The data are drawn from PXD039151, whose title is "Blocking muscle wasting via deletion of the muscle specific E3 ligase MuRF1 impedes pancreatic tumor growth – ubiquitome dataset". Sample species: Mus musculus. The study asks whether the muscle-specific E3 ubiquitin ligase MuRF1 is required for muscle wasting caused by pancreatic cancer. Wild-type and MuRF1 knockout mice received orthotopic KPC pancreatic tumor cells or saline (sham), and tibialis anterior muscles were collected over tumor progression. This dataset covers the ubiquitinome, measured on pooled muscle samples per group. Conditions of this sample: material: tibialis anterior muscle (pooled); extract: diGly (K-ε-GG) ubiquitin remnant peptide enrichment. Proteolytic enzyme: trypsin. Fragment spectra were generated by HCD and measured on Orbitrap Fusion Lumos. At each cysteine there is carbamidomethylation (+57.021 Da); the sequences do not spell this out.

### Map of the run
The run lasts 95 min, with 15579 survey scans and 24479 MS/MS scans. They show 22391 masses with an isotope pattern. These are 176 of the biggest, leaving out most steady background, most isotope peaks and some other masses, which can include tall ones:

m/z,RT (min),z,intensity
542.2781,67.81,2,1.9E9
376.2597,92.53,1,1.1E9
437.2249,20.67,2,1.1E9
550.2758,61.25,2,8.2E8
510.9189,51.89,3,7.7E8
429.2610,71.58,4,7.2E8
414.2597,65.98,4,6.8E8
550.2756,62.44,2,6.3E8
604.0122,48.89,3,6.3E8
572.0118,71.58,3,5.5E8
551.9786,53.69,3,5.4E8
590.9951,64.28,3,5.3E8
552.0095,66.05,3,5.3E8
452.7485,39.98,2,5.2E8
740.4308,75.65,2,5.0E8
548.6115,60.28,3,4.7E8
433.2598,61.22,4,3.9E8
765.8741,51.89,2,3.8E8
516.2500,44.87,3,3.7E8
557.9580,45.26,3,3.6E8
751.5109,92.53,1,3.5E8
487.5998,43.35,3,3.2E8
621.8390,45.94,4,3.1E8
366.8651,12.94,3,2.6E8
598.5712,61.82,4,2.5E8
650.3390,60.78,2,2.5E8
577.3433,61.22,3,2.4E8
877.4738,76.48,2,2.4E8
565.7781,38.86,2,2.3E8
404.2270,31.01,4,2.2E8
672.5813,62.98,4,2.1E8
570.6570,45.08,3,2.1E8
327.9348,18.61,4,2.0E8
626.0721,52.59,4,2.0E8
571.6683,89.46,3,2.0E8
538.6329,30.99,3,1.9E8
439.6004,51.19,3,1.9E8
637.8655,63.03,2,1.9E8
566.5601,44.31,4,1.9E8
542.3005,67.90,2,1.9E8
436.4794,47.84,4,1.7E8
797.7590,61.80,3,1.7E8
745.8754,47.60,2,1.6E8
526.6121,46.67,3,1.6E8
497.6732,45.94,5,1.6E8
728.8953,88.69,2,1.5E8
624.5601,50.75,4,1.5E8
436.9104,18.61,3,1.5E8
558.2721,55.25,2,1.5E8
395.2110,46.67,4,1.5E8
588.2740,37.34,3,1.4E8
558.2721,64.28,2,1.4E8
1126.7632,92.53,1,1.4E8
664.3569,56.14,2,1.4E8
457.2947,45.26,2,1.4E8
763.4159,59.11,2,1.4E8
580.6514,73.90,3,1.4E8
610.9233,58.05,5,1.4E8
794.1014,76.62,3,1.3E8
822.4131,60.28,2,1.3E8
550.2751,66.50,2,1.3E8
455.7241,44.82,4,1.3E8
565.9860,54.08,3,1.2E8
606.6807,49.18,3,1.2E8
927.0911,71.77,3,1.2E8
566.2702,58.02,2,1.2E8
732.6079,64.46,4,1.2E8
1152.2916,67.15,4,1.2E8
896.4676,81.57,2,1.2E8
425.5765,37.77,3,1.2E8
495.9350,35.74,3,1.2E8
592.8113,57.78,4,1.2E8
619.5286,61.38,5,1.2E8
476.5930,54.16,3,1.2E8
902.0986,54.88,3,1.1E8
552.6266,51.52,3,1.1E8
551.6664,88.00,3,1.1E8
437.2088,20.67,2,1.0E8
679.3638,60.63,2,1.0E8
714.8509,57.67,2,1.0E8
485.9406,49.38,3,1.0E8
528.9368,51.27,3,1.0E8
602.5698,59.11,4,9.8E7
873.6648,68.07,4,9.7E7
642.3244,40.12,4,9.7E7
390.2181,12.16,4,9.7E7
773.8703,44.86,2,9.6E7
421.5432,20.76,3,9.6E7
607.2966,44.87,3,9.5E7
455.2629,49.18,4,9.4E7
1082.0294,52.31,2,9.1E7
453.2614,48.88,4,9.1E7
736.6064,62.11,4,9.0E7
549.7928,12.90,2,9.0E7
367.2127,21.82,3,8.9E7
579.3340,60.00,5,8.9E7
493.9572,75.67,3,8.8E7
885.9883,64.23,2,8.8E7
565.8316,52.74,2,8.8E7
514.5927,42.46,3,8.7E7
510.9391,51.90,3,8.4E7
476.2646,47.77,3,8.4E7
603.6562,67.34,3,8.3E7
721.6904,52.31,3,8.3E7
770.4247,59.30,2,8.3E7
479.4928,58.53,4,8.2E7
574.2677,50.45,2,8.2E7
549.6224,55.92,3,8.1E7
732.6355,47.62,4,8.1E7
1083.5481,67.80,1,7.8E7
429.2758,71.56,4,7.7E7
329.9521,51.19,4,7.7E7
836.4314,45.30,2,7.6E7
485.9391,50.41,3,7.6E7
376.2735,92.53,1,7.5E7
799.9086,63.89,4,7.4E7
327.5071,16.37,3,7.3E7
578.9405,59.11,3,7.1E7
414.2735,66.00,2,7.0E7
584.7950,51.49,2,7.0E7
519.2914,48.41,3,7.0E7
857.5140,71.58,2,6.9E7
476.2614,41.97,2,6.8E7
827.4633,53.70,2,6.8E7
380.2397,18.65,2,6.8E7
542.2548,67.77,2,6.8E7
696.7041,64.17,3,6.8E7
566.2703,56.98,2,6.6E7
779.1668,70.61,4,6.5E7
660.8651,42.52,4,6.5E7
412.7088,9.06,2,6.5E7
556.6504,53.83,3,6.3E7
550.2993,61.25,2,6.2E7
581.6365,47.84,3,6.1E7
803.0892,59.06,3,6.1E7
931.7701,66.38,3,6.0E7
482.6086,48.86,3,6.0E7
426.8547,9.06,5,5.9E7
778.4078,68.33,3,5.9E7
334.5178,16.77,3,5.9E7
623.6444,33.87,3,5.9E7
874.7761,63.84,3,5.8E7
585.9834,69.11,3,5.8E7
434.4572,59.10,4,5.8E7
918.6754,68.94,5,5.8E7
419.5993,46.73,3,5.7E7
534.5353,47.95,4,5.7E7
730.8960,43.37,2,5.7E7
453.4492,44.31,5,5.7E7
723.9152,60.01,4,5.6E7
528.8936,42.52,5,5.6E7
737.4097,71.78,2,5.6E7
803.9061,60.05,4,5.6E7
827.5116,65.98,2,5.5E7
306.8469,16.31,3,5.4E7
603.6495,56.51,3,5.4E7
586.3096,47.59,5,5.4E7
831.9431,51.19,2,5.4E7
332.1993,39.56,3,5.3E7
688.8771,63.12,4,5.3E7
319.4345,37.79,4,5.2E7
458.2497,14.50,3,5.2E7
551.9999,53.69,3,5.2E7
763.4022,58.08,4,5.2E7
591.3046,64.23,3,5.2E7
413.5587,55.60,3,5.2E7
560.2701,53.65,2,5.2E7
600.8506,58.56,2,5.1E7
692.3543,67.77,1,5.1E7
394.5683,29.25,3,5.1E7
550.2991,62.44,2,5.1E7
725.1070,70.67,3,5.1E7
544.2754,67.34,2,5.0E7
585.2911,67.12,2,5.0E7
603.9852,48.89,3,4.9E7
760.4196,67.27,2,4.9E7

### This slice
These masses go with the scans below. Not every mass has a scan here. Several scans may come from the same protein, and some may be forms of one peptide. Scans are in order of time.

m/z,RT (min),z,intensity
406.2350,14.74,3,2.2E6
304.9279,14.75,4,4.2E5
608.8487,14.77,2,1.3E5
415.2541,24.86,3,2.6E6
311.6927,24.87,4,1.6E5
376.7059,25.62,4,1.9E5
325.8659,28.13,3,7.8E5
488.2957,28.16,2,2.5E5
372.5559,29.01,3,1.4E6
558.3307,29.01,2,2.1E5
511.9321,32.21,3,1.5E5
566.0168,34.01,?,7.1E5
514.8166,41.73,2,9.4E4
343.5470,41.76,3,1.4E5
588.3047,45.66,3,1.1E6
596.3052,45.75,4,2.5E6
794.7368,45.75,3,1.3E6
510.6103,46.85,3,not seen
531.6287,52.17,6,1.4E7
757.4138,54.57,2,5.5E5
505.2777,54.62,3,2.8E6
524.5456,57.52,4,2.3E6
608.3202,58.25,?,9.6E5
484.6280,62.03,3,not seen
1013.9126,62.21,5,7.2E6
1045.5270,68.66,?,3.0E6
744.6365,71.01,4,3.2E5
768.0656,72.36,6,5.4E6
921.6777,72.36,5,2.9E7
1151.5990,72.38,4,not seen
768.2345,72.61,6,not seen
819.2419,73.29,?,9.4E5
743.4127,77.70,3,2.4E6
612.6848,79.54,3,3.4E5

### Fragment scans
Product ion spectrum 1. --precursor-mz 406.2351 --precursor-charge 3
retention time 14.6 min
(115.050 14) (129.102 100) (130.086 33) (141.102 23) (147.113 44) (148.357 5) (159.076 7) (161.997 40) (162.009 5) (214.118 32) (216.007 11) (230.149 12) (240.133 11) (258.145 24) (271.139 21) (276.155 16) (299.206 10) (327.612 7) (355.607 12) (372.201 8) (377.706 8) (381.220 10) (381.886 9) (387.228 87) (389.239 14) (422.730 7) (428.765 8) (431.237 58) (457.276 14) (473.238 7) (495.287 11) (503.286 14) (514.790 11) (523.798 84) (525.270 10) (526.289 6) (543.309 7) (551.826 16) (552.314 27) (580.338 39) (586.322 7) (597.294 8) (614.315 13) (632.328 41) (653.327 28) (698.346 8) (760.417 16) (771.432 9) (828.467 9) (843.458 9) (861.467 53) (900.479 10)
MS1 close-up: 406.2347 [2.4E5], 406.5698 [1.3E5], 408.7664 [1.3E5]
Fragment assignments: y(1) at 147.11, y(2) at 276.16, y(3) at 389.24, y(4) at 503.29, y(5) at 632.33, y(6) at 760.42, y(7) at 861.47, y(7)++ at 431.24, b(3) at 457.28, y(1)-H2O at 129.10, y(1)-NH3 at 130.09, y(2)-H2O at 258.15, y(5)-H2O at 614.32, y(6)-NH3++ at 372.20, y(7)-H2O at 843.46, int. TKEN at 473.24
Leading candidate: LK(gg)TKENLEK, high, 99%

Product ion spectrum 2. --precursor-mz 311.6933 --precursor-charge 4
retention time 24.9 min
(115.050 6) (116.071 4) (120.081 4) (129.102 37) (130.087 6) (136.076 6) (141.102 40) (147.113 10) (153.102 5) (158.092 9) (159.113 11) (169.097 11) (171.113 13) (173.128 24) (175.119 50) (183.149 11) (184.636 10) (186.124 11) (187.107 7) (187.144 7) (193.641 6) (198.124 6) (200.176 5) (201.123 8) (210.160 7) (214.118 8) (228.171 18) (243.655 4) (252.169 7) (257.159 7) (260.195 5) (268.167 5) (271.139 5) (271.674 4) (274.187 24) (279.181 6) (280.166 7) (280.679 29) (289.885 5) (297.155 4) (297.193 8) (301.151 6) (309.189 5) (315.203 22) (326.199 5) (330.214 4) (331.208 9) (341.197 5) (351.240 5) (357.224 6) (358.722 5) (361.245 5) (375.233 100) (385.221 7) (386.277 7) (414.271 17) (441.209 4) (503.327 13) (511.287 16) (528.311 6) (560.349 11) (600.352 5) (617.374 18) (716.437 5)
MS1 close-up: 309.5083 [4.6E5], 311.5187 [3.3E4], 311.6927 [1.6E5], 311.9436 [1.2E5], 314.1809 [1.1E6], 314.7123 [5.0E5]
Fragment assignments: y(1) at 175.12, y(2) at 274.19, y(3) at 375.23, y(4) at 617.37, y(4)++ at 309.19, y(5) at 716.44, y(5)++ at 358.72, b(2) at 228.17, b(3) at 315.20, b(4) at 414.27, b(5) at 528.31, b(9)+++ at 357.22, y(1)-NH3 at 158.09, y(2)-NH3 at 257.16, y(4)-NH3 at 600.35, b(2)-H2O at 210.16, b(3)-H2O at 297.19, b(5)-NH3 at 511.29, a(2) at 200.18, a(4) at 386.28, int. VS-CO at 159.11, int. VS-H2O at 169.10, int. TV-CO at 173.13, int. VN-CO at 186.12, int. VS at 187.11, int. TV at 201.12, int. VN at 214.12, int. SVN at 301.15
Leading candidate: KVSVNVK(gg)TVR, high, 99%

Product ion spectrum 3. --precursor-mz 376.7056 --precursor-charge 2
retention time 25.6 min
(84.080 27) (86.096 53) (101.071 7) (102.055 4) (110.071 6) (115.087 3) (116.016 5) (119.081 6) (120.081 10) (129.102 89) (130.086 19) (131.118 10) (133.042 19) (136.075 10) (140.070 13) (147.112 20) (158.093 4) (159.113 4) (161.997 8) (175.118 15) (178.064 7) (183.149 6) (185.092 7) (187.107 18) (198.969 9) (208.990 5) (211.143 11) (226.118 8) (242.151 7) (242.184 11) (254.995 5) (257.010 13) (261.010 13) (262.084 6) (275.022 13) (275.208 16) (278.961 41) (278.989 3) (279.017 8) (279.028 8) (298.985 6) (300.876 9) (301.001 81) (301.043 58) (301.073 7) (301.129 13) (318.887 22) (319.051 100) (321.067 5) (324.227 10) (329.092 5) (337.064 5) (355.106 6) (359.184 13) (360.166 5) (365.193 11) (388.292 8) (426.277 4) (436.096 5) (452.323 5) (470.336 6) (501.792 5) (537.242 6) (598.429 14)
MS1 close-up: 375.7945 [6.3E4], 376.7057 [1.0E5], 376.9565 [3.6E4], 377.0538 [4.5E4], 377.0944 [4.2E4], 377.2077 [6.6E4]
Fragment assignments: none made
Leading candidate: none found

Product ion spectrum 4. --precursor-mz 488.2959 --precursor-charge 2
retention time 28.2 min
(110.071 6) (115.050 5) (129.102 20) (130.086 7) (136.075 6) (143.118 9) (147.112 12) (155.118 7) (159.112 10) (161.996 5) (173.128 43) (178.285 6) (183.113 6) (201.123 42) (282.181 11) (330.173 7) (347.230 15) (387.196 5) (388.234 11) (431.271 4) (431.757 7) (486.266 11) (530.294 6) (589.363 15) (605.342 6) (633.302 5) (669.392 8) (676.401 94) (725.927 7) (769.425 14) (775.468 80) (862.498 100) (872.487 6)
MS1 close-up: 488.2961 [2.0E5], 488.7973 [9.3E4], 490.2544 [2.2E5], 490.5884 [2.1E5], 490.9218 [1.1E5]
Fragment assignments: y(1) at 147.11, y(3) at 347.23, y(4) at 589.36, y(5) at 676.40, y(6) at 775.47, y(6)++ at 388.23, y(7) at 862.50, y(7)++ at 431.76, b(2) at 201.12, y(1)-H2O at 129.10, y(1)-NH3 at 130.09, b(2)-H2O at 183.11, b(3)-H2O at 282.18, a(2) at 173.13, int. SK(gg)SL at 530.29
Leading candidate: LSVSK(gg)SLK, high, 99%

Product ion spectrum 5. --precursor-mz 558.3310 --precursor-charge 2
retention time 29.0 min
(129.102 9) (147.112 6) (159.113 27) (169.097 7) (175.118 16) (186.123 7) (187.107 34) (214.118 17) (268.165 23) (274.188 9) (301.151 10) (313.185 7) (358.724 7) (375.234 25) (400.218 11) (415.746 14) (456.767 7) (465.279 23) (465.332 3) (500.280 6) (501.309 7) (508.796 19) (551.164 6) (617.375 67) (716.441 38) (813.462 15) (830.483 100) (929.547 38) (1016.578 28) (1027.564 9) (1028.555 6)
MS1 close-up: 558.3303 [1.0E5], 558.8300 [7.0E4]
Against scan 2, the neutral mass is about 128.10 Da lighter. The peaks in common include scan 2's y(1), y(2), y(3), y(4), y(5) and y(5)++. Moved by the same mass: that scan's b(3) to 187.11 (b(2) here), b(5) to 400.22 (b(4) here).
Fragment assignments: y(1) at 175.12, y(2) at 274.19, y(3) at 375.23, y(4) at 617.38, y(5) at 716.44, y(5)++ at 358.72, y(6) at 830.48, y(6)++ at 415.75, y(7) at 929.55, y(7)++ at 465.28, y(8) at 1016.58, y(8)++ at 508.80, b(2) at 187.11, b(4) at 400.22, y(6)-NH3 at 813.46, y(7)-NH3++ at 456.77, y(8)-NH3++ at 500.28, b(2)-H2O at 169.10, b(3)-H2O at 268.17, a(2) at 159.11, int. VN-CO at 186.12, int. VN at 214.12, int. SVN at 301.15, int. VNV at 313.19
Leading candidate: VSVNVK(gg)TVR, high, 99%

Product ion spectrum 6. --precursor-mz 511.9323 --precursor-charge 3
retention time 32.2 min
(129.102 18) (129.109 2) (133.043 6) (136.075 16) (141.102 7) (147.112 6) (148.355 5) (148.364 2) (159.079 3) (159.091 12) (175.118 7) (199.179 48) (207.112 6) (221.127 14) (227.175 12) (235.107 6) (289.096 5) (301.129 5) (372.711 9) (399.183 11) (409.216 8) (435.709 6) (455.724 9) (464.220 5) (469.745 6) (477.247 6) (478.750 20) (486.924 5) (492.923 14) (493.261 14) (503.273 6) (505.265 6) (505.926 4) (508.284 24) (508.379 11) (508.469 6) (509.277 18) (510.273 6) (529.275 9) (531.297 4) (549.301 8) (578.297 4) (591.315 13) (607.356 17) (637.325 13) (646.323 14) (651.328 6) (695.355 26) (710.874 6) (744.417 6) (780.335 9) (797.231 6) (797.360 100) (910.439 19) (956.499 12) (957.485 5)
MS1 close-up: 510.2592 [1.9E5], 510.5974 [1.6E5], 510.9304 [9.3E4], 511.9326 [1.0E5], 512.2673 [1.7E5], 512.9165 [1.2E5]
Fragment assignments: y(1) at 175.12, y(3) at 409.22, y(4) at 508.28, y(5) at 607.36, y(6) at 744.42, y(6)++ at 372.71, y(8) at 956.50, y(8)++ at 478.75, y(9)++ at 529.28, y(11)++ at 646.32, b(3) at 477.25, b(4) at 578.30, b(7)++ at 464.22, y(8)-H2O++ at 469.75, y(11)-H2O++ at 637.33, precursor-H2O+++ at 505.93, imm(Y) at 136.08
Leading candidate: K(gg)SFTPDHVVYAR, high, 99%

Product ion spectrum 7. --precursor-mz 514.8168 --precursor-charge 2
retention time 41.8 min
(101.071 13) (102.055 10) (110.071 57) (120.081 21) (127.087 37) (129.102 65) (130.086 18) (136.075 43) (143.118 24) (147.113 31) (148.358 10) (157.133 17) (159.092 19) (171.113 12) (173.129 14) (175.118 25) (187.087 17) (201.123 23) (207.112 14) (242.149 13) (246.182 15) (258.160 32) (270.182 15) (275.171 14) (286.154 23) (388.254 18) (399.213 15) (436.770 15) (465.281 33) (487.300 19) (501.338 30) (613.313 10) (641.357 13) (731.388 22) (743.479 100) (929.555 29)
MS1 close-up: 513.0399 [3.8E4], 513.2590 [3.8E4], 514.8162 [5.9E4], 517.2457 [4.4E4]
Fragment assignments: y(1) at 147.11, y(2) at 275.17, y(3) at 388.25, y(4) at 501.34, y(5) at 743.48, y(6) at 929.56, y(6)++ at 465.28, b(2) at 286.15, y(1)-H2O at 129.10, y(1)-NH3 at 130.09, a(2) at 258.16, imm(Q) at 101.07, imm(W) at 159.09
Leading candidate: VWK(gg)ILQK, high, 99%

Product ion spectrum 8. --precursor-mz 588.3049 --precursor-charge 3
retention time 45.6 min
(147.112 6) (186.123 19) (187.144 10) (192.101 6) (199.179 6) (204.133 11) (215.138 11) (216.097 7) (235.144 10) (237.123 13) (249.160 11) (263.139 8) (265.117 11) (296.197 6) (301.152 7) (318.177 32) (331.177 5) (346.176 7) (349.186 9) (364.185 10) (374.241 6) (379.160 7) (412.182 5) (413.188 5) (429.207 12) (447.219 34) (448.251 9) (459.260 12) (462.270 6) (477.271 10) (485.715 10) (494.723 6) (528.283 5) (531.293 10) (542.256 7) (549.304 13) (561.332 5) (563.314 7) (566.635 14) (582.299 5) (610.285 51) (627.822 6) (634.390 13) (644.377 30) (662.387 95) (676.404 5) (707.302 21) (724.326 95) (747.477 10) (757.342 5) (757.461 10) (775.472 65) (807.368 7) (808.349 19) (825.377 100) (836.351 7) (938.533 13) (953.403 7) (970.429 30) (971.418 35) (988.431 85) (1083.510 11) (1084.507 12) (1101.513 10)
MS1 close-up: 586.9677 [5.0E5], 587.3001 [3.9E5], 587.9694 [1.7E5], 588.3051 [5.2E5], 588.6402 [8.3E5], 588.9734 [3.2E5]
Fragment assignments: y(1) at 147.11, y(2) at 204.13, y(3) at 318.18, y(4) at 447.22, y(5) at 610.29, y(6) at 724.33, y(7) at 825.38, y(7)++ at 413.19, y(8) at 988.43, y(8)++ at 494.72, y(9) at 1101.51, b(2) at 186.12, b(3) at 349.19, b(4) at 448.25, b(5) at 549.30, b(6) at 662.39, b(7) at 775.47, b(8) at 938.53, y(3)-NH3 at 301.15, y(4)-H2O at 429.21, y(6)-NH3 at 707.30, y(7)-H2O at 807.37, y(7)-NH3 at 808.35, y(8)-H2O at 970.43, y(8)-NH3 at 971.42, y(8)-H2O++ at 485.72, y(9)-H2O at 1083.51, y(9)-NH3 at 1084.51, y(9)-H2O++ at 542.26, b(3)-H2O at 331.18, b(5)-H2O at 531.29, b(6)-H2O at 644.38, b(7)-H2O at 757.46, a(6) at 634.39, a(7) at 747.48, precursor-H2O+++ at 582.30, int. TL-CO at 187.14, int. TL at 215.14, int. TN at 216.10, int. YV-CO at 235.14, int. YT-CO at 237.12, int. YV at 263.14, int. YT at 265.12, int. YVT-H2O at 346.18, int. YVT at 364.19, int. YTN at 379.16, int. YVTL at 477.27
Leading candidate: GKYVTLIYTNYENGK, high, 99%

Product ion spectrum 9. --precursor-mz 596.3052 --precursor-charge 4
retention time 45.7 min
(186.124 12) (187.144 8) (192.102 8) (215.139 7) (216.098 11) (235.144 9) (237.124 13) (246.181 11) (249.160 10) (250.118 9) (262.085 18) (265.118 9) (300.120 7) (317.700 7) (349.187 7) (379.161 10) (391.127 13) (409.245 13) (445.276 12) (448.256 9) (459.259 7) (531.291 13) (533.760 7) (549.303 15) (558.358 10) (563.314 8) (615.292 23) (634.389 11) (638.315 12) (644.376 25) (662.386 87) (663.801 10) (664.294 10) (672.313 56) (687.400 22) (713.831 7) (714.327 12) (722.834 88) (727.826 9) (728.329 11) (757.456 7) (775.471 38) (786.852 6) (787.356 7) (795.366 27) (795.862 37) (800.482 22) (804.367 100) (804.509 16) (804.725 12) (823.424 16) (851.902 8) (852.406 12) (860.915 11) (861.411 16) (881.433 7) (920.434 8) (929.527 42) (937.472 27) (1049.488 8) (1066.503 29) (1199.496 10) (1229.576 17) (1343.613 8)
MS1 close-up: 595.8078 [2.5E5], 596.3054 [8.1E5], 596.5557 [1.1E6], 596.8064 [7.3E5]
Compared with scan 8, this peptide measures about 619.30 Da heavier. The peaks in common include that scan's b(2), b(3), b(4), b(5), b(6) and b(7). Shifted by that mass: that scan's y(2) to 823.42 (y(7) here), y(3) to 937.47 (y(8) here), y(4) to 1066.50 (y(9) here), y(5) to 1229.58 (y(10) here), y(6) to 1343.61 (y(11) here).
Fragment assignments: y(2) at 246.18, y(3) at 409.25, y(5) at 638.32, y(7) at 823.42, y(8) at 937.47, y(9) at 1066.50, y(9)++ at 533.76, y(10) at 1229.58, y(10)++ at 615.29, y(11) at 1343.61, y(11)++ at 672.31, y(12)++ at 722.83, y(13)++ at 804.37, y(14)++ at 860.92, b(2) at 186.12, b(3) at 349.19, b(4) at 448.26, b(5) at 549.30, b(6) at 662.39, b(7) at 775.47, y(8)-NH3 at 920.43, y(9)-NH3 at 1049.49, y(11)-NH3++ at 663.80, y(12)-H2O++ at 713.83, y(12)-NH3++ at 714.33, y(13)-H2O++ at 795.37, y(13)-NH3++ at 795.86, y(14)-H2O++ at 851.90, y(14)-NH3++ at 852.41, b(5)-H2O at 531.29, b(6)-H2O at 644.38, b(7)-H2O at 757.46, a(6) at 634.39, int. TL-CO at 187.14, int. TL at 215.14, int. TN at 216.10, int. YT-CO at 237.12, int. YT at 265.12, int. YTN at 379.16, y(14)++ M+1 at 861.41
Leading candidate: GKYVTLIYTNYENGKNDYVK, high, 99%

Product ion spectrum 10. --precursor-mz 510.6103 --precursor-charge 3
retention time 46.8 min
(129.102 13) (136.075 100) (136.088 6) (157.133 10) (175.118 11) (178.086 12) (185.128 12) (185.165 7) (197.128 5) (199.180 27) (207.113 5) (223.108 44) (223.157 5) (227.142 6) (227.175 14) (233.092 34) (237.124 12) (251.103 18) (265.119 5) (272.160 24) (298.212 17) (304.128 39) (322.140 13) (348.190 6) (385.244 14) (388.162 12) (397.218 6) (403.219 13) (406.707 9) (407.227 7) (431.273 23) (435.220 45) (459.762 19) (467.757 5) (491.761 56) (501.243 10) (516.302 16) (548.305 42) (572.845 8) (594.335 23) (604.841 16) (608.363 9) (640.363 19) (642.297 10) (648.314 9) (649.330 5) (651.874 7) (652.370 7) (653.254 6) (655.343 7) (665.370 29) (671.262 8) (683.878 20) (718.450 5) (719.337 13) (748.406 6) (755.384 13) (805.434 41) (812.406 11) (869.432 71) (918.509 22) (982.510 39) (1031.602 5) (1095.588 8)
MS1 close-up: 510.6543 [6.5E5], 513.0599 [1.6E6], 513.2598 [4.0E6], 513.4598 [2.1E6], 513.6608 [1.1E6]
Fragment assignments: y(1) at 175.12, y(4) at 431.27, y(5) at 594.34, y(6) at 665.37, y(7) at 812.41, y(7)++ at 406.71, y(8) at 869.43, y(9) at 982.51, y(9)++ at 491.76, y(10) at 1095.59, y(11)++ at 604.84, y(12)++ at 640.36, y(13)++ at 683.88, b(2) at 251.10, b(3) at 322.14, b(4) at 435.22, b(5) at 548.31, y(7)-CH4SO at 748.41, y(8)-CH4SO at 805.43, y(9)-CH4SO at 918.51, y(9)-CH4SO++ at 459.76, y(10)-CH4SO at 1031.60, y(11)-CH4SO++ at 572.85, y(12)-CH4SO++ at 608.36, b(2)-H2O at 233.09, b(3)-H2O at 304.13, a(2) at 223.11, a(4) at 407.23, int. AL-CO at 157.13, int. AL at 185.13, int. LI-CO at 199.18, int. LI at 227.18, int. SAL at 272.16, int. ALI at 298.21, int. SALI at 385.24, imm(Y) at 136.08
Leading candidate: YSALIIGM(ox)AYGAKR, high, 99%

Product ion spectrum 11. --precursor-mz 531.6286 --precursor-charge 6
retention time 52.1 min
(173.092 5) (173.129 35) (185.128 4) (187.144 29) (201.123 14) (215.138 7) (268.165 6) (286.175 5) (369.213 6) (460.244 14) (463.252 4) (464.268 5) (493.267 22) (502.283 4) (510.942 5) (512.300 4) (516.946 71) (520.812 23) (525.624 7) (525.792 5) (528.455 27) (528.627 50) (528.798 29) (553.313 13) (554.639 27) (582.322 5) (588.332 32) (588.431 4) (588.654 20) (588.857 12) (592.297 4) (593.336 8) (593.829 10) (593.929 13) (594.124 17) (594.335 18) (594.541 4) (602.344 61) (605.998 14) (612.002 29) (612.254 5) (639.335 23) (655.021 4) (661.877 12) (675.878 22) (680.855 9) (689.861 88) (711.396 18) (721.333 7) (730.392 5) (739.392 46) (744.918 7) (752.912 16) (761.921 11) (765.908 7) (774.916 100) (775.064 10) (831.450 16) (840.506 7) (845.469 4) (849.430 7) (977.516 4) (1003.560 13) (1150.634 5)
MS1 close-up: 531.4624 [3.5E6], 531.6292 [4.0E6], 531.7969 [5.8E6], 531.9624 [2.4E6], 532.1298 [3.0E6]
Fragment assignments: none made
Leading candidate: unidentified

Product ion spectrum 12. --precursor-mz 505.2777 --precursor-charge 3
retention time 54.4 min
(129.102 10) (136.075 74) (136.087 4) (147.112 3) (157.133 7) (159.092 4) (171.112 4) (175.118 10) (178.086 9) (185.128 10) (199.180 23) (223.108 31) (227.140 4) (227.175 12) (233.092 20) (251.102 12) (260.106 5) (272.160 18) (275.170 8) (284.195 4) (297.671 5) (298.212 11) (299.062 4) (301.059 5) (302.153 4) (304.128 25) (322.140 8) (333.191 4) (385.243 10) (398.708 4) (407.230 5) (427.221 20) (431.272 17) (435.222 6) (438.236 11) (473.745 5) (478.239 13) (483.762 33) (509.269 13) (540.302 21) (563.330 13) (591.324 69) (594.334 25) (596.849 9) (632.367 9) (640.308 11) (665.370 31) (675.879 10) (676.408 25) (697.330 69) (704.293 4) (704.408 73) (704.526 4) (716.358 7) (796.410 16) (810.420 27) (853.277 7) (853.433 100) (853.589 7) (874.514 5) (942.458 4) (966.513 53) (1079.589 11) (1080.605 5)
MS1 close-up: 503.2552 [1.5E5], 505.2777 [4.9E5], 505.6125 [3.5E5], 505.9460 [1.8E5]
Compared with scan 10, the neutral mass is about 16.00 Da lighter. Shared peaks include scan 10's b(2), b(3), b(4), y(1), y(4), y(5) and y(6). Moved by the same mass, divided by the ion's charge: scan 10's y(7) to 796.41, y(7)++ to 398.71, y(8) to 853.43, y(9) to 966.51, y(9)++ to 483.76.
Fragment assignments: y(1) at 175.12, y(4) at 431.27, y(5) at 594.33, y(5)++ at 297.67, y(6) at 665.37, y(6)++ at 333.19, y(7) at 796.41, y(7)++ at 398.71, y(8) at 853.43, y(8)++ at 427.22, y(9) at 966.51, y(9)++ at 483.76, y(10) at 1079.59, y(10)++ at 540.30, y(11)++ at 596.85, y(12)++ at 632.37, y(13)++ at 675.88, b(2) at 251.10, b(3) at 322.14, b(4) at 435.22, b(2)-H2O at 233.09, b(3)-H2O at 304.13, a(2) at 223.11, a(4) at 407.23, int. AL-CO at 157.13, int. IG at 171.11, int. AL at 185.13, int. LI-CO at 199.18, int. LI at 227.18, int. GMA at 260.11, int. SAL at 272.16, int. IIG at 284.20, int. ALI at 298.21, int. IGM at 302.15, int. SALI at 385.24, imm(Y) at 136.08
Leading candidate: YSALIIGMAYGAKR, high, 99%

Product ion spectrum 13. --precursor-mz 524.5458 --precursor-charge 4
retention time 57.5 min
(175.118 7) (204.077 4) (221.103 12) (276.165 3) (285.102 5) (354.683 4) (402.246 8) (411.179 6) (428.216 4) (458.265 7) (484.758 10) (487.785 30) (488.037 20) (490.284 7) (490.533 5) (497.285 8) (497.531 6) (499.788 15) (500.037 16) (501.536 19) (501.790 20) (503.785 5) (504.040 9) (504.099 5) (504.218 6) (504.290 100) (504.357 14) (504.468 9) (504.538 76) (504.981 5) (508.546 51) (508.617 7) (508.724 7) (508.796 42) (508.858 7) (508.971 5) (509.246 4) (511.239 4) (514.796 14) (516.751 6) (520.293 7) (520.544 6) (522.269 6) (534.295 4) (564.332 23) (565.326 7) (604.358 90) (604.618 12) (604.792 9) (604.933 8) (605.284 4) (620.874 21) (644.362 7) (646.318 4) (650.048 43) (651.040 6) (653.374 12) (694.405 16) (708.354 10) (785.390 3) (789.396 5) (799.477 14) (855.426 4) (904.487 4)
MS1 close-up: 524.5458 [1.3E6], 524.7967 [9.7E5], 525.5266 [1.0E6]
Fragment assignments: y(1) at 175.12, y(3) at 402.25, y(5) at 646.32, y(8)++ at 514.80, y(9)++ at 564.33, y(10)++ at 620.87, y(11)++ at 694.41, y(13)++ at 799.48, y(15)+++ at 604.36, y(16)+++ at 650.05, y(16)++++ at 487.79, b(2) at 285.10, b(6) at 708.35, b(6)++ at 354.68, b(7) at 855.43, b(7)++ at 428.22, b(8)++ at 484.76, b(9)++ at 534.30, b(15)++ at 904.49, y(6)-NH3 at 785.39, b(2)-CH4SO at 221.10, b(6)-CH4SO at 644.36, precursor-CH4SO++++ at 508.55, precursor-NH3++++ at 520.29, y(16)++++ M+1 at 488.04, precursor-CH4SO++++ M+1 at 508.80, precursor-NH3++++ M+1 at 520.54
Leading candidate: M(ox)HGRPLFLVLIREDNIR, high, 99%

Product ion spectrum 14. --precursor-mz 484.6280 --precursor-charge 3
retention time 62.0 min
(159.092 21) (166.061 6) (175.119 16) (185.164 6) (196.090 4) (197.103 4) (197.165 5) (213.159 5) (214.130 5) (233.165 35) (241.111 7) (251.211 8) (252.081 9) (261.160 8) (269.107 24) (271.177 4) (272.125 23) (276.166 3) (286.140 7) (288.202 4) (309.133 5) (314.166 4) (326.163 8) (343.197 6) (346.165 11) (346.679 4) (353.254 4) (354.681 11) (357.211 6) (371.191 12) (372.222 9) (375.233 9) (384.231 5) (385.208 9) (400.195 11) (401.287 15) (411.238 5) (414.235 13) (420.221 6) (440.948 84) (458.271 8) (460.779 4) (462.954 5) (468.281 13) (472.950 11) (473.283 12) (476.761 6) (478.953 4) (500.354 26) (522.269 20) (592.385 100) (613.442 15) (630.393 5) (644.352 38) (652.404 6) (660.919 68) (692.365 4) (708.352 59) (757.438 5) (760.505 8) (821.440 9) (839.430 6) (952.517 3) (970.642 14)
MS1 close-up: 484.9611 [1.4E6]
Fragment assignments: y(1) at 175.12, y(2) at 288.20, y(3) at 401.29, y(4) at 500.35, y(5) at 613.44, y(6) at 760.51, y(8) at 970.64, y(10)++ at 592.39, y(11)++ at 660.92, y(11)+++ at 440.95, b(2) at 269.11, b(6) at 692.37, b(7) at 839.43, b(7)++ at 420.22, b(8) at 952.52, b(8)++ at 476.76, y(2)-NH3 at 271.18, y(11)-NH3++ at 652.40, a(2) at 241.11, precursor-NH3+++ at 478.95
Leading candidate: MHGRPLFLVLIR, high, 99%

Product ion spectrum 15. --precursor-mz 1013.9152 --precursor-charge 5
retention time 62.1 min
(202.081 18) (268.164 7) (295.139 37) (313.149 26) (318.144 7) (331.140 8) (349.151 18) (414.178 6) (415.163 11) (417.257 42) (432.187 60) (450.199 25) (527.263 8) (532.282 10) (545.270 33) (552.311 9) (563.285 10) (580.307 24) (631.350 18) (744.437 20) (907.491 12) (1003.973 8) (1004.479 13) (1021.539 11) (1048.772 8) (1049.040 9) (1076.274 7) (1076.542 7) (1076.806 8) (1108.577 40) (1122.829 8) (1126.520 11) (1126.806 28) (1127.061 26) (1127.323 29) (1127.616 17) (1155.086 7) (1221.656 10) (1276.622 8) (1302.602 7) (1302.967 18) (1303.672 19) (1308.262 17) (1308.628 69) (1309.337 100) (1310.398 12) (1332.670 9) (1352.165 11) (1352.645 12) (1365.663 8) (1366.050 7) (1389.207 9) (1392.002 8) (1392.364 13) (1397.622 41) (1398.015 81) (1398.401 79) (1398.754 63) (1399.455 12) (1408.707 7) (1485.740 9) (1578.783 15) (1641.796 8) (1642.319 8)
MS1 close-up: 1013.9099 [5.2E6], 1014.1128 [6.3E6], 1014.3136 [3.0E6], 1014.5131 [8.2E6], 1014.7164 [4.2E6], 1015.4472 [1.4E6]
Fragment assignments: none made
Leading candidate: no confident match

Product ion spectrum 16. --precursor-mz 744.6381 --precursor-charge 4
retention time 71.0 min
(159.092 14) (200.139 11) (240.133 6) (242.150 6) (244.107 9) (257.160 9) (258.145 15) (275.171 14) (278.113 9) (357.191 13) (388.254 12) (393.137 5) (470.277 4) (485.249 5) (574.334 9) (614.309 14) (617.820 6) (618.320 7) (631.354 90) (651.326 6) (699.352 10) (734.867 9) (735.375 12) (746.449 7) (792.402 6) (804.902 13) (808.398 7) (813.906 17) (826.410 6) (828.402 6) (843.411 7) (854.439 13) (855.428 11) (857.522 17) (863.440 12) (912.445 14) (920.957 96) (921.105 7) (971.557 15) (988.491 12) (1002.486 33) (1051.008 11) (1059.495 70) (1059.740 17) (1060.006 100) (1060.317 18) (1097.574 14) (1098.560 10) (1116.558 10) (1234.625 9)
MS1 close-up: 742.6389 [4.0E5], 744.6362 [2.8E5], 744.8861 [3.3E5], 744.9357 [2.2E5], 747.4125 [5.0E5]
Fragment assignments: y(2) at 275.17, y(3) at 388.25, y(4) at 574.33, y(5) at 631.35, y(7) at 857.52, y(8) at 971.56, b(6) at 651.33, b(10) at 1097.57, b(11) at 1234.63, b(11)++ at 617.82, b(12)++ at 699.35, b(13)++ at 734.87, b(15)++ at 813.91, b(16)++ at 863.44, b(17)++ at 920.96, b(17)+++ at 614.31, b(18)++ at 1002.49, b(19)++ at 1059.50, y(2)-H2O at 257.16, y(2)-NH3 at 258.15, b(15)-H2O++ at 804.90, b(16)-H2O++ at 854.44, b(17)-NH3++ at 912.45, b(19)-NH3++ at 1051.01, int. LQ at 242.15, int. GW at 244.11, int. YN at 278.11, int. LGW at 357.19, int. DYN at 393.14, int. ILGW at 470.28, int. HFSL at 485.25, imm(W) at 159.09, b(11)++ M+1 at 618.32, b(13)++ M+1 at 735.38, b(19)++ M+1 at 1060.01
Leading candidate: GKQEAHFSLVHYAGTVDYNILGWLQK isolated at M+1, high, 99%

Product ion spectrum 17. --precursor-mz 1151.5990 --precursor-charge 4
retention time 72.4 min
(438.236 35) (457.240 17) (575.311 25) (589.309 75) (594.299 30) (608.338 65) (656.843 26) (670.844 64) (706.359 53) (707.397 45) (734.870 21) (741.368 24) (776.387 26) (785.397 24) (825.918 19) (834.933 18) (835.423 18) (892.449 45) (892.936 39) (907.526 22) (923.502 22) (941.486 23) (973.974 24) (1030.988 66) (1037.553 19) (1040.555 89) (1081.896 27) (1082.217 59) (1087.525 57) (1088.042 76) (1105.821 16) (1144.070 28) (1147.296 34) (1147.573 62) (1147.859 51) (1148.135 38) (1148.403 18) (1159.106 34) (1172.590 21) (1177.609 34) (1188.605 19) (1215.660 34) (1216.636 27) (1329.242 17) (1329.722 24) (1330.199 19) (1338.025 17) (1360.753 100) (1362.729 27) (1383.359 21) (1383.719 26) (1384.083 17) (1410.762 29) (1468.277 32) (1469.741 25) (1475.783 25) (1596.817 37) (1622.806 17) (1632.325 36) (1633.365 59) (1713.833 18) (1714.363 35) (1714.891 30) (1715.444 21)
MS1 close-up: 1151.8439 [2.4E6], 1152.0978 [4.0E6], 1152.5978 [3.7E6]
Fragment assignments: y(3) at 438.24, y(5) at 608.34, y(6) at 707.40, y(8) at 907.53, y(12) at 1360.75, y(13) at 1475.78
Leading candidate: QEAHFSLVHYAGTVDYNILGWLQKNK(gg)DPLNETVVGLYQK isolated at M+1, very low, 35%; or QEAHFSLVHYAGTVDYNILGWLQK(gg)NKDPLNETVVGLYQK isolated at M+1, very low, 20%

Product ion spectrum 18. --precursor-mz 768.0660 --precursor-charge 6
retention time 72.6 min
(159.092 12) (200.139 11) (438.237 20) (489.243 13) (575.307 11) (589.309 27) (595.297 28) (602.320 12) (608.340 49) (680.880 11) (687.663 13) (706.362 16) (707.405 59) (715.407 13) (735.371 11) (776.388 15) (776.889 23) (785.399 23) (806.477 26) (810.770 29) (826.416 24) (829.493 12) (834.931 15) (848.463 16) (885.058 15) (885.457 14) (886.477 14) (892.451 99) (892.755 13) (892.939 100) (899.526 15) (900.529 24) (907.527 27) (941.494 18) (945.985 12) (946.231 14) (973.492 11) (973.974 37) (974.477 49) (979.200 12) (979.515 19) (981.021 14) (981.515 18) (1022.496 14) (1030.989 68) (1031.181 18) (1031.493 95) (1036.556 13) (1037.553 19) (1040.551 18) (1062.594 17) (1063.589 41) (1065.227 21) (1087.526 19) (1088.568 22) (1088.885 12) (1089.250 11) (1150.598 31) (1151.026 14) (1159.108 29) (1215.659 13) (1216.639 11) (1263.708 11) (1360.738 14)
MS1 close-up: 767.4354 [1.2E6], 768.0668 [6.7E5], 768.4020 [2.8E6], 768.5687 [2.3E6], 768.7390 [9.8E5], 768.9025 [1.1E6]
Fragment assignments: y(3) at 438.24, y(5) at 608.34, y(6) at 707.41, y(7) at 806.48, y(8) at 907.53, y(9) at 1036.56, y(10) at 1150.60, y(11) at 1263.71, y(12) at 1360.74, y(12)++ at 680.88, b(9)-H2O at 1031.49, imm(W) at 159.09, y(9) M+1 at 1037.55
Leading candidate: QEAHFSLVHYAGTVDYNILGWLQKNK(gg)DPLNETVVGLYQK isolated at M+1, very low, 30%; or QEAHFSLVHYAGTVDYNILGWLQK(gg)NKDPLNETVVGLYQK isolated at M+1, very low, 20%; or QEAHFSLVHYAGTVDYNILGWLQK(gg)N(deam)KDPLNETVVGLYQK, very low, 5%

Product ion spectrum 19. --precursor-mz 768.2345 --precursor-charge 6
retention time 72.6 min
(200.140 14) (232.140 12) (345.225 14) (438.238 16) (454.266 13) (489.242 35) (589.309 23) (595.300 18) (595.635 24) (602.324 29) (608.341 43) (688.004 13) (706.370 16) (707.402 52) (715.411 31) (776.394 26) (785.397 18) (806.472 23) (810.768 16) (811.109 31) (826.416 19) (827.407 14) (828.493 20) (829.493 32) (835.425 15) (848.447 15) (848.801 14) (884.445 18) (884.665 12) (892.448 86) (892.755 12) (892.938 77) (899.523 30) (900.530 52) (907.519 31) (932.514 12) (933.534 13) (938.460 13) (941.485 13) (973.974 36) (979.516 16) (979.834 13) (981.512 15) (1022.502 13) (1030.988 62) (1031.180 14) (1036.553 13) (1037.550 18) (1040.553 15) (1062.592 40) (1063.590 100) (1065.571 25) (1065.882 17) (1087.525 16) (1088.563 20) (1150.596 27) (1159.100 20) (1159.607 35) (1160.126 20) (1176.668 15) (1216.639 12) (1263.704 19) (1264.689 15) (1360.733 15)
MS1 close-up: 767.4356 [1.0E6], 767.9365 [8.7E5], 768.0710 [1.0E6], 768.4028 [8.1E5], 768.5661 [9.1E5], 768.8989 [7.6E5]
Fragment assignments: y(3) at 438.24, y(5) at 608.34, y(6) at 707.40, y(7) at 806.47, y(8) at 907.52, y(8)++ at 454.27, y(9) at 1036.55, y(10) at 1150.60, y(11) at 1263.70, y(12) at 1360.73, y(9) M+1 at 1037.55
Leading candidate: QEAHFSLVHYAGTVDYNILGWLQKNK(gg)DPLNETVVGLYQK isolated at M+2, very low, 30%; or QEAHFSLVHYAGTVDYNILGWLQK(gg)NKDPLNETVVGLYQK isolated at M+2, very low, 25%

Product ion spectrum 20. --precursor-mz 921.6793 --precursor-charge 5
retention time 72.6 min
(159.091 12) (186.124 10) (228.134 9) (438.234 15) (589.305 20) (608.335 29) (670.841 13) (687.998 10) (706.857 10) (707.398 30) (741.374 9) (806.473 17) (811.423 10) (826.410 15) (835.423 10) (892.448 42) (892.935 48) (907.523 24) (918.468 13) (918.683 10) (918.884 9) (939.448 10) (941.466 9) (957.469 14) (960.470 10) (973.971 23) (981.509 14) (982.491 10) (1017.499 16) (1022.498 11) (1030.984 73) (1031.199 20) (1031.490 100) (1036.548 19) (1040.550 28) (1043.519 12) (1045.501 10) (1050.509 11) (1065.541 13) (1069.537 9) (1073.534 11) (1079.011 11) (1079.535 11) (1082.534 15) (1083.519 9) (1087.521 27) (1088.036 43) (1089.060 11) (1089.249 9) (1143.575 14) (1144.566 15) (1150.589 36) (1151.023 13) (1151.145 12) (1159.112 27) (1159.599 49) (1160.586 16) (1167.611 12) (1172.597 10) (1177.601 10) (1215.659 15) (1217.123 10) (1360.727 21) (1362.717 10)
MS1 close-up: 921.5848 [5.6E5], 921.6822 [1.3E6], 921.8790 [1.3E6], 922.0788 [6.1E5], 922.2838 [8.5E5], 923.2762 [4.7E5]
Fragment assignments: y(3) at 438.23, y(5) at 608.34, y(6) at 707.40, y(7) at 806.47, y(8) at 907.52, y(9) at 1036.55, y(10) at 1150.59, y(12) at 1360.73, b(9)-H2O at 1031.49, imm(W) at 159.09
Leading candidate: QEAHFSLVHYAGTVDYNILGWLQKNK(gg)DPLNETVVGLYQK isolated at M+2, very low, 30%; or QEAHFSLVHYAGTVDYNILGWLQK(gg)NKDPLNETVVGLYQK isolated at M+2, very low, 25%

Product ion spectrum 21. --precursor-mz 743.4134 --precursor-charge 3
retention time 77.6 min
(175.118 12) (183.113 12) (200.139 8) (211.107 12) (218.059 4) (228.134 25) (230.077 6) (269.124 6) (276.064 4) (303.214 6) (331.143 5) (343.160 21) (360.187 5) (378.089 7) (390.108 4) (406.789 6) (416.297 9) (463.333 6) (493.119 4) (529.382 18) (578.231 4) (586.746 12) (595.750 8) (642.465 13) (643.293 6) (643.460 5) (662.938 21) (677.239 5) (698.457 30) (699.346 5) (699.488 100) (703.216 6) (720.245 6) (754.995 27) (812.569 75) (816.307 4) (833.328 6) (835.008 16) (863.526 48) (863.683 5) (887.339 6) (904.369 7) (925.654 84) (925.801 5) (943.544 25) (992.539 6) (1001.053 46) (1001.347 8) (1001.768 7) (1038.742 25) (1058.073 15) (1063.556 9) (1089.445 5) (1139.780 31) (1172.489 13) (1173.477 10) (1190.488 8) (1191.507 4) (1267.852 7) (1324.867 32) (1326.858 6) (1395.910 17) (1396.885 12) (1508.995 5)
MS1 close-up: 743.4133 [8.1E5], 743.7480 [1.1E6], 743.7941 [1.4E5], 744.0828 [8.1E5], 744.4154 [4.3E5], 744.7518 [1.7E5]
Fragment assignments: y(1) at 175.12, y(2) at 303.21, y(3) at 416.30, y(4) at 529.38, y(5) at 642.47, y(6) at 699.49, y(7) at 812.57, y(7)++ at 406.79, y(8) at 925.65, y(8)++ at 463.33, y(9) at 1038.74, y(10) at 1139.78, y(11) at 1267.85, y(12) at 1324.87, y(12)++ at 662.94, y(13) at 1395.91, y(13)++ at 698.46, y(14) at 1509.00, y(14)++ at 755.00, y(15)++ at 835.01, y(16)++ at 863.53, y(17)++ at 943.54, y(18)++ at 1001.05, y(19)++ at 1058.07, b(2) at 228.13, b(3) at 343.16, b(6) at 720.25, b(7) at 833.33, b(8) at 904.37, b(10) at 1089.45, b(11) at 1190.49, y(18)-NH3++ at 992.54, b(2)-NH3 at 211.11, b(6)-NH3 at 703.22, b(7)-NH3 at 816.31, b(8)-NH3 at 887.34, b(11)-H2O at 1172.49, b(11)-NH3 at 1173.48, a(2) at 200.14, int. CG at 218.06, int. ND at 230.08, int. DC at 276.06, int. GCL at 331.14, int. CGC at 378.09, int. NDC at 390.11, int. DCGC at 493.12
Leading candidate: LNDCGCLAGQTILLGILLKR, high, 99%

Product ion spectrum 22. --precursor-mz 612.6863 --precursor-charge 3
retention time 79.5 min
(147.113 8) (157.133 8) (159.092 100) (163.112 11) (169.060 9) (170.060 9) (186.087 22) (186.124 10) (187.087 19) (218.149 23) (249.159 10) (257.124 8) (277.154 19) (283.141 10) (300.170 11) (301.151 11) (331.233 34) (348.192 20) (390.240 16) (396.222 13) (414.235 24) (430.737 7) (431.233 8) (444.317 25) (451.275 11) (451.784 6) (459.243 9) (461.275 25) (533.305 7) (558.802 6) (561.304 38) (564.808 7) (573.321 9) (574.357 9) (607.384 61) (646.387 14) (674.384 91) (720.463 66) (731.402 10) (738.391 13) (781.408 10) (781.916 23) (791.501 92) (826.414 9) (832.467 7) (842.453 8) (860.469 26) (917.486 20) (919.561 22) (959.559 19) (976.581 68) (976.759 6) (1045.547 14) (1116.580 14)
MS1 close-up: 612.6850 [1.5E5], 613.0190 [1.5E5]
Fragment assignments: y(1) at 147.11, y(2) at 218.15, y(3) at 331.23, y(4) at 444.32, y(5) at 607.38, y(6) at 720.46, y(7) at 791.50, y(8) at 919.56, y(9) at 976.58, b(3) at 301.15, b(4) at 414.24, b(5) at 561.30, b(6) at 674.38, b(7) at 860.47, b(7)++ at 430.74, b(8) at 917.49, b(8)++ at 459.24, b(9) at 1045.55, b(10) at 1116.58, b(10)++ at 558.80, y(9)-NH3 at 959.56, y(10)-NH3++ at 573.32, b(3)-H2O at 283.14, b(4)-H2O at 396.22, b(7)-H2O at 842.45, a(5) at 533.31, a(7) at 832.47, int. GQ at 186.09, int. GK at 186.12, int. LY-CO at 249.16, int. GQA at 257.12, int. LY at 277.15, int. LW at 300.17, int. ALY at 348.19, int. LYI at 390.24, int. ALYI at 461.28, imm(W) at 159.09
Leading candidate: DGKLFLWGQALYIIAK, high, 99%

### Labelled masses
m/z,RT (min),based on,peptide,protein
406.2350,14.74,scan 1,LK(gg)TKENLEK,Cavin1
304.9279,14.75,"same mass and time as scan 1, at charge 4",LK(gg)TKENLEK,Cavin1
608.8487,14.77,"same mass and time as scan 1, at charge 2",LK(gg)TKENLEK,Cavin1
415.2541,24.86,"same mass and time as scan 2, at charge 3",KVSVNVK(gg)TVR,Cavin1
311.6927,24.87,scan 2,KVSVNVK(gg)TVR,Cavin1
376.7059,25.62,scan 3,unassigned,-
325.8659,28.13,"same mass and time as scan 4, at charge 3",LSVSK(gg)SLK,Cavin1
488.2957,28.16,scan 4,LSVSK(gg)SLK,Cavin1
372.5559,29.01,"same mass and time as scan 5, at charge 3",VSVNVK(gg)TVR,Cavin1
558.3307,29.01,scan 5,VSVNVK(gg)TVR,Cavin1
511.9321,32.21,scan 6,K(gg)SFTPDHVVYAR,Cavin1
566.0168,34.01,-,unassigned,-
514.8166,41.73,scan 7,VWK(gg)ILQK,Phka1 (or a close relative)
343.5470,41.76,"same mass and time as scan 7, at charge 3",VWK(gg)ILQK,Phka1 (or a close relative)
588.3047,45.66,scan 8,GKYVTLIYTNYENGK,Gstp1
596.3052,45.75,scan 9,GKYVTLIYTNYENGKNDYVK,Gstp1
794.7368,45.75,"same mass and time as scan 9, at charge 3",GKYVTLIYTNYENGKNDYVK,Gstp1
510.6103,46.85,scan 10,YSALIIGM(ox)AYGAKR,Atp5me
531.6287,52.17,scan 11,unassigned,-
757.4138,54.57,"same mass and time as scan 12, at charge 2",YSALIIGMAYGAKR,Atp5me
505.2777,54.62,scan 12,YSALIIGMAYGAKR,Atp5me
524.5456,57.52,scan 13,M(ox)HGRPLFLVLIREDNIR,Phkb
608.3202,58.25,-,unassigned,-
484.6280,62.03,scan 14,MHGRPLFLVLIR,Phkb
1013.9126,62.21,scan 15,unassigned,-
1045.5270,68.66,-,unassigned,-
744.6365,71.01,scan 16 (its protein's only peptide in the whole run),GKQEAHFSLVHYAGTVDYNILGWLQK isolated at M+1,Myh7 (rests on one peptide)
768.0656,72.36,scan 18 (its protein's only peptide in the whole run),QEAHFSLVHYAGTVDYNILGWLQKNK(gg)DPLNETVVGLYQK isolated at M+1 (only a guess),"Myh7, if the peptide is right (rests on one peptide)"
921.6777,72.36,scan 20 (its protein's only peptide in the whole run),QEAHFSLVHYAGTVDYNILGWLQKNK(gg)DPLNETVVGLYQK isolated at M+2 (only a guess),"Myh7, if the peptide is right (rests on one peptide)"
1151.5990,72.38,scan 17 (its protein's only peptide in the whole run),QEAHFSLVHYAGTVDYNILGWLQKNK(gg)DPLNETVVGLYQK isolated at M+1 (only a guess),"Myh7, if the peptide is right (rests on one peptide)"
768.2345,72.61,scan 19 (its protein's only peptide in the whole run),QEAHFSLVHYAGTVDYNILGWLQKNK(gg)DPLNETVVGLYQK isolated at M+2 (only a guess),"Myh7, if the peptide is right (rests on one peptide)"
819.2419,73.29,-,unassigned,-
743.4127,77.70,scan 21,LNDCGCLAGQTILLGILLKR,Phkb
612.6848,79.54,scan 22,DGKLFLWGQALYIIAK,Phkb

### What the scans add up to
- Scans 1, 2, 4, 5 and 6: 5 peptides of Caveolae-associated protein 1 (Cavin1, O54724). These scans cover residues 118-127, 168-175, 259-267 and 301-312 of its 392 residues.
- Scans 8 and 9: 2 peptides of Glutathione S-transferase P 1 (Gstp1, P19157). These scans cover residues 102-121 of its 210 residues.
- Scans 13, 14, 21 and 22: 4 peptides of Phosphorylase b kinase regulatory subunit beta (Phkb, Q7TSH2). These scans cover residues 429-444, 603-619 and 723-742 of its 1085 residues.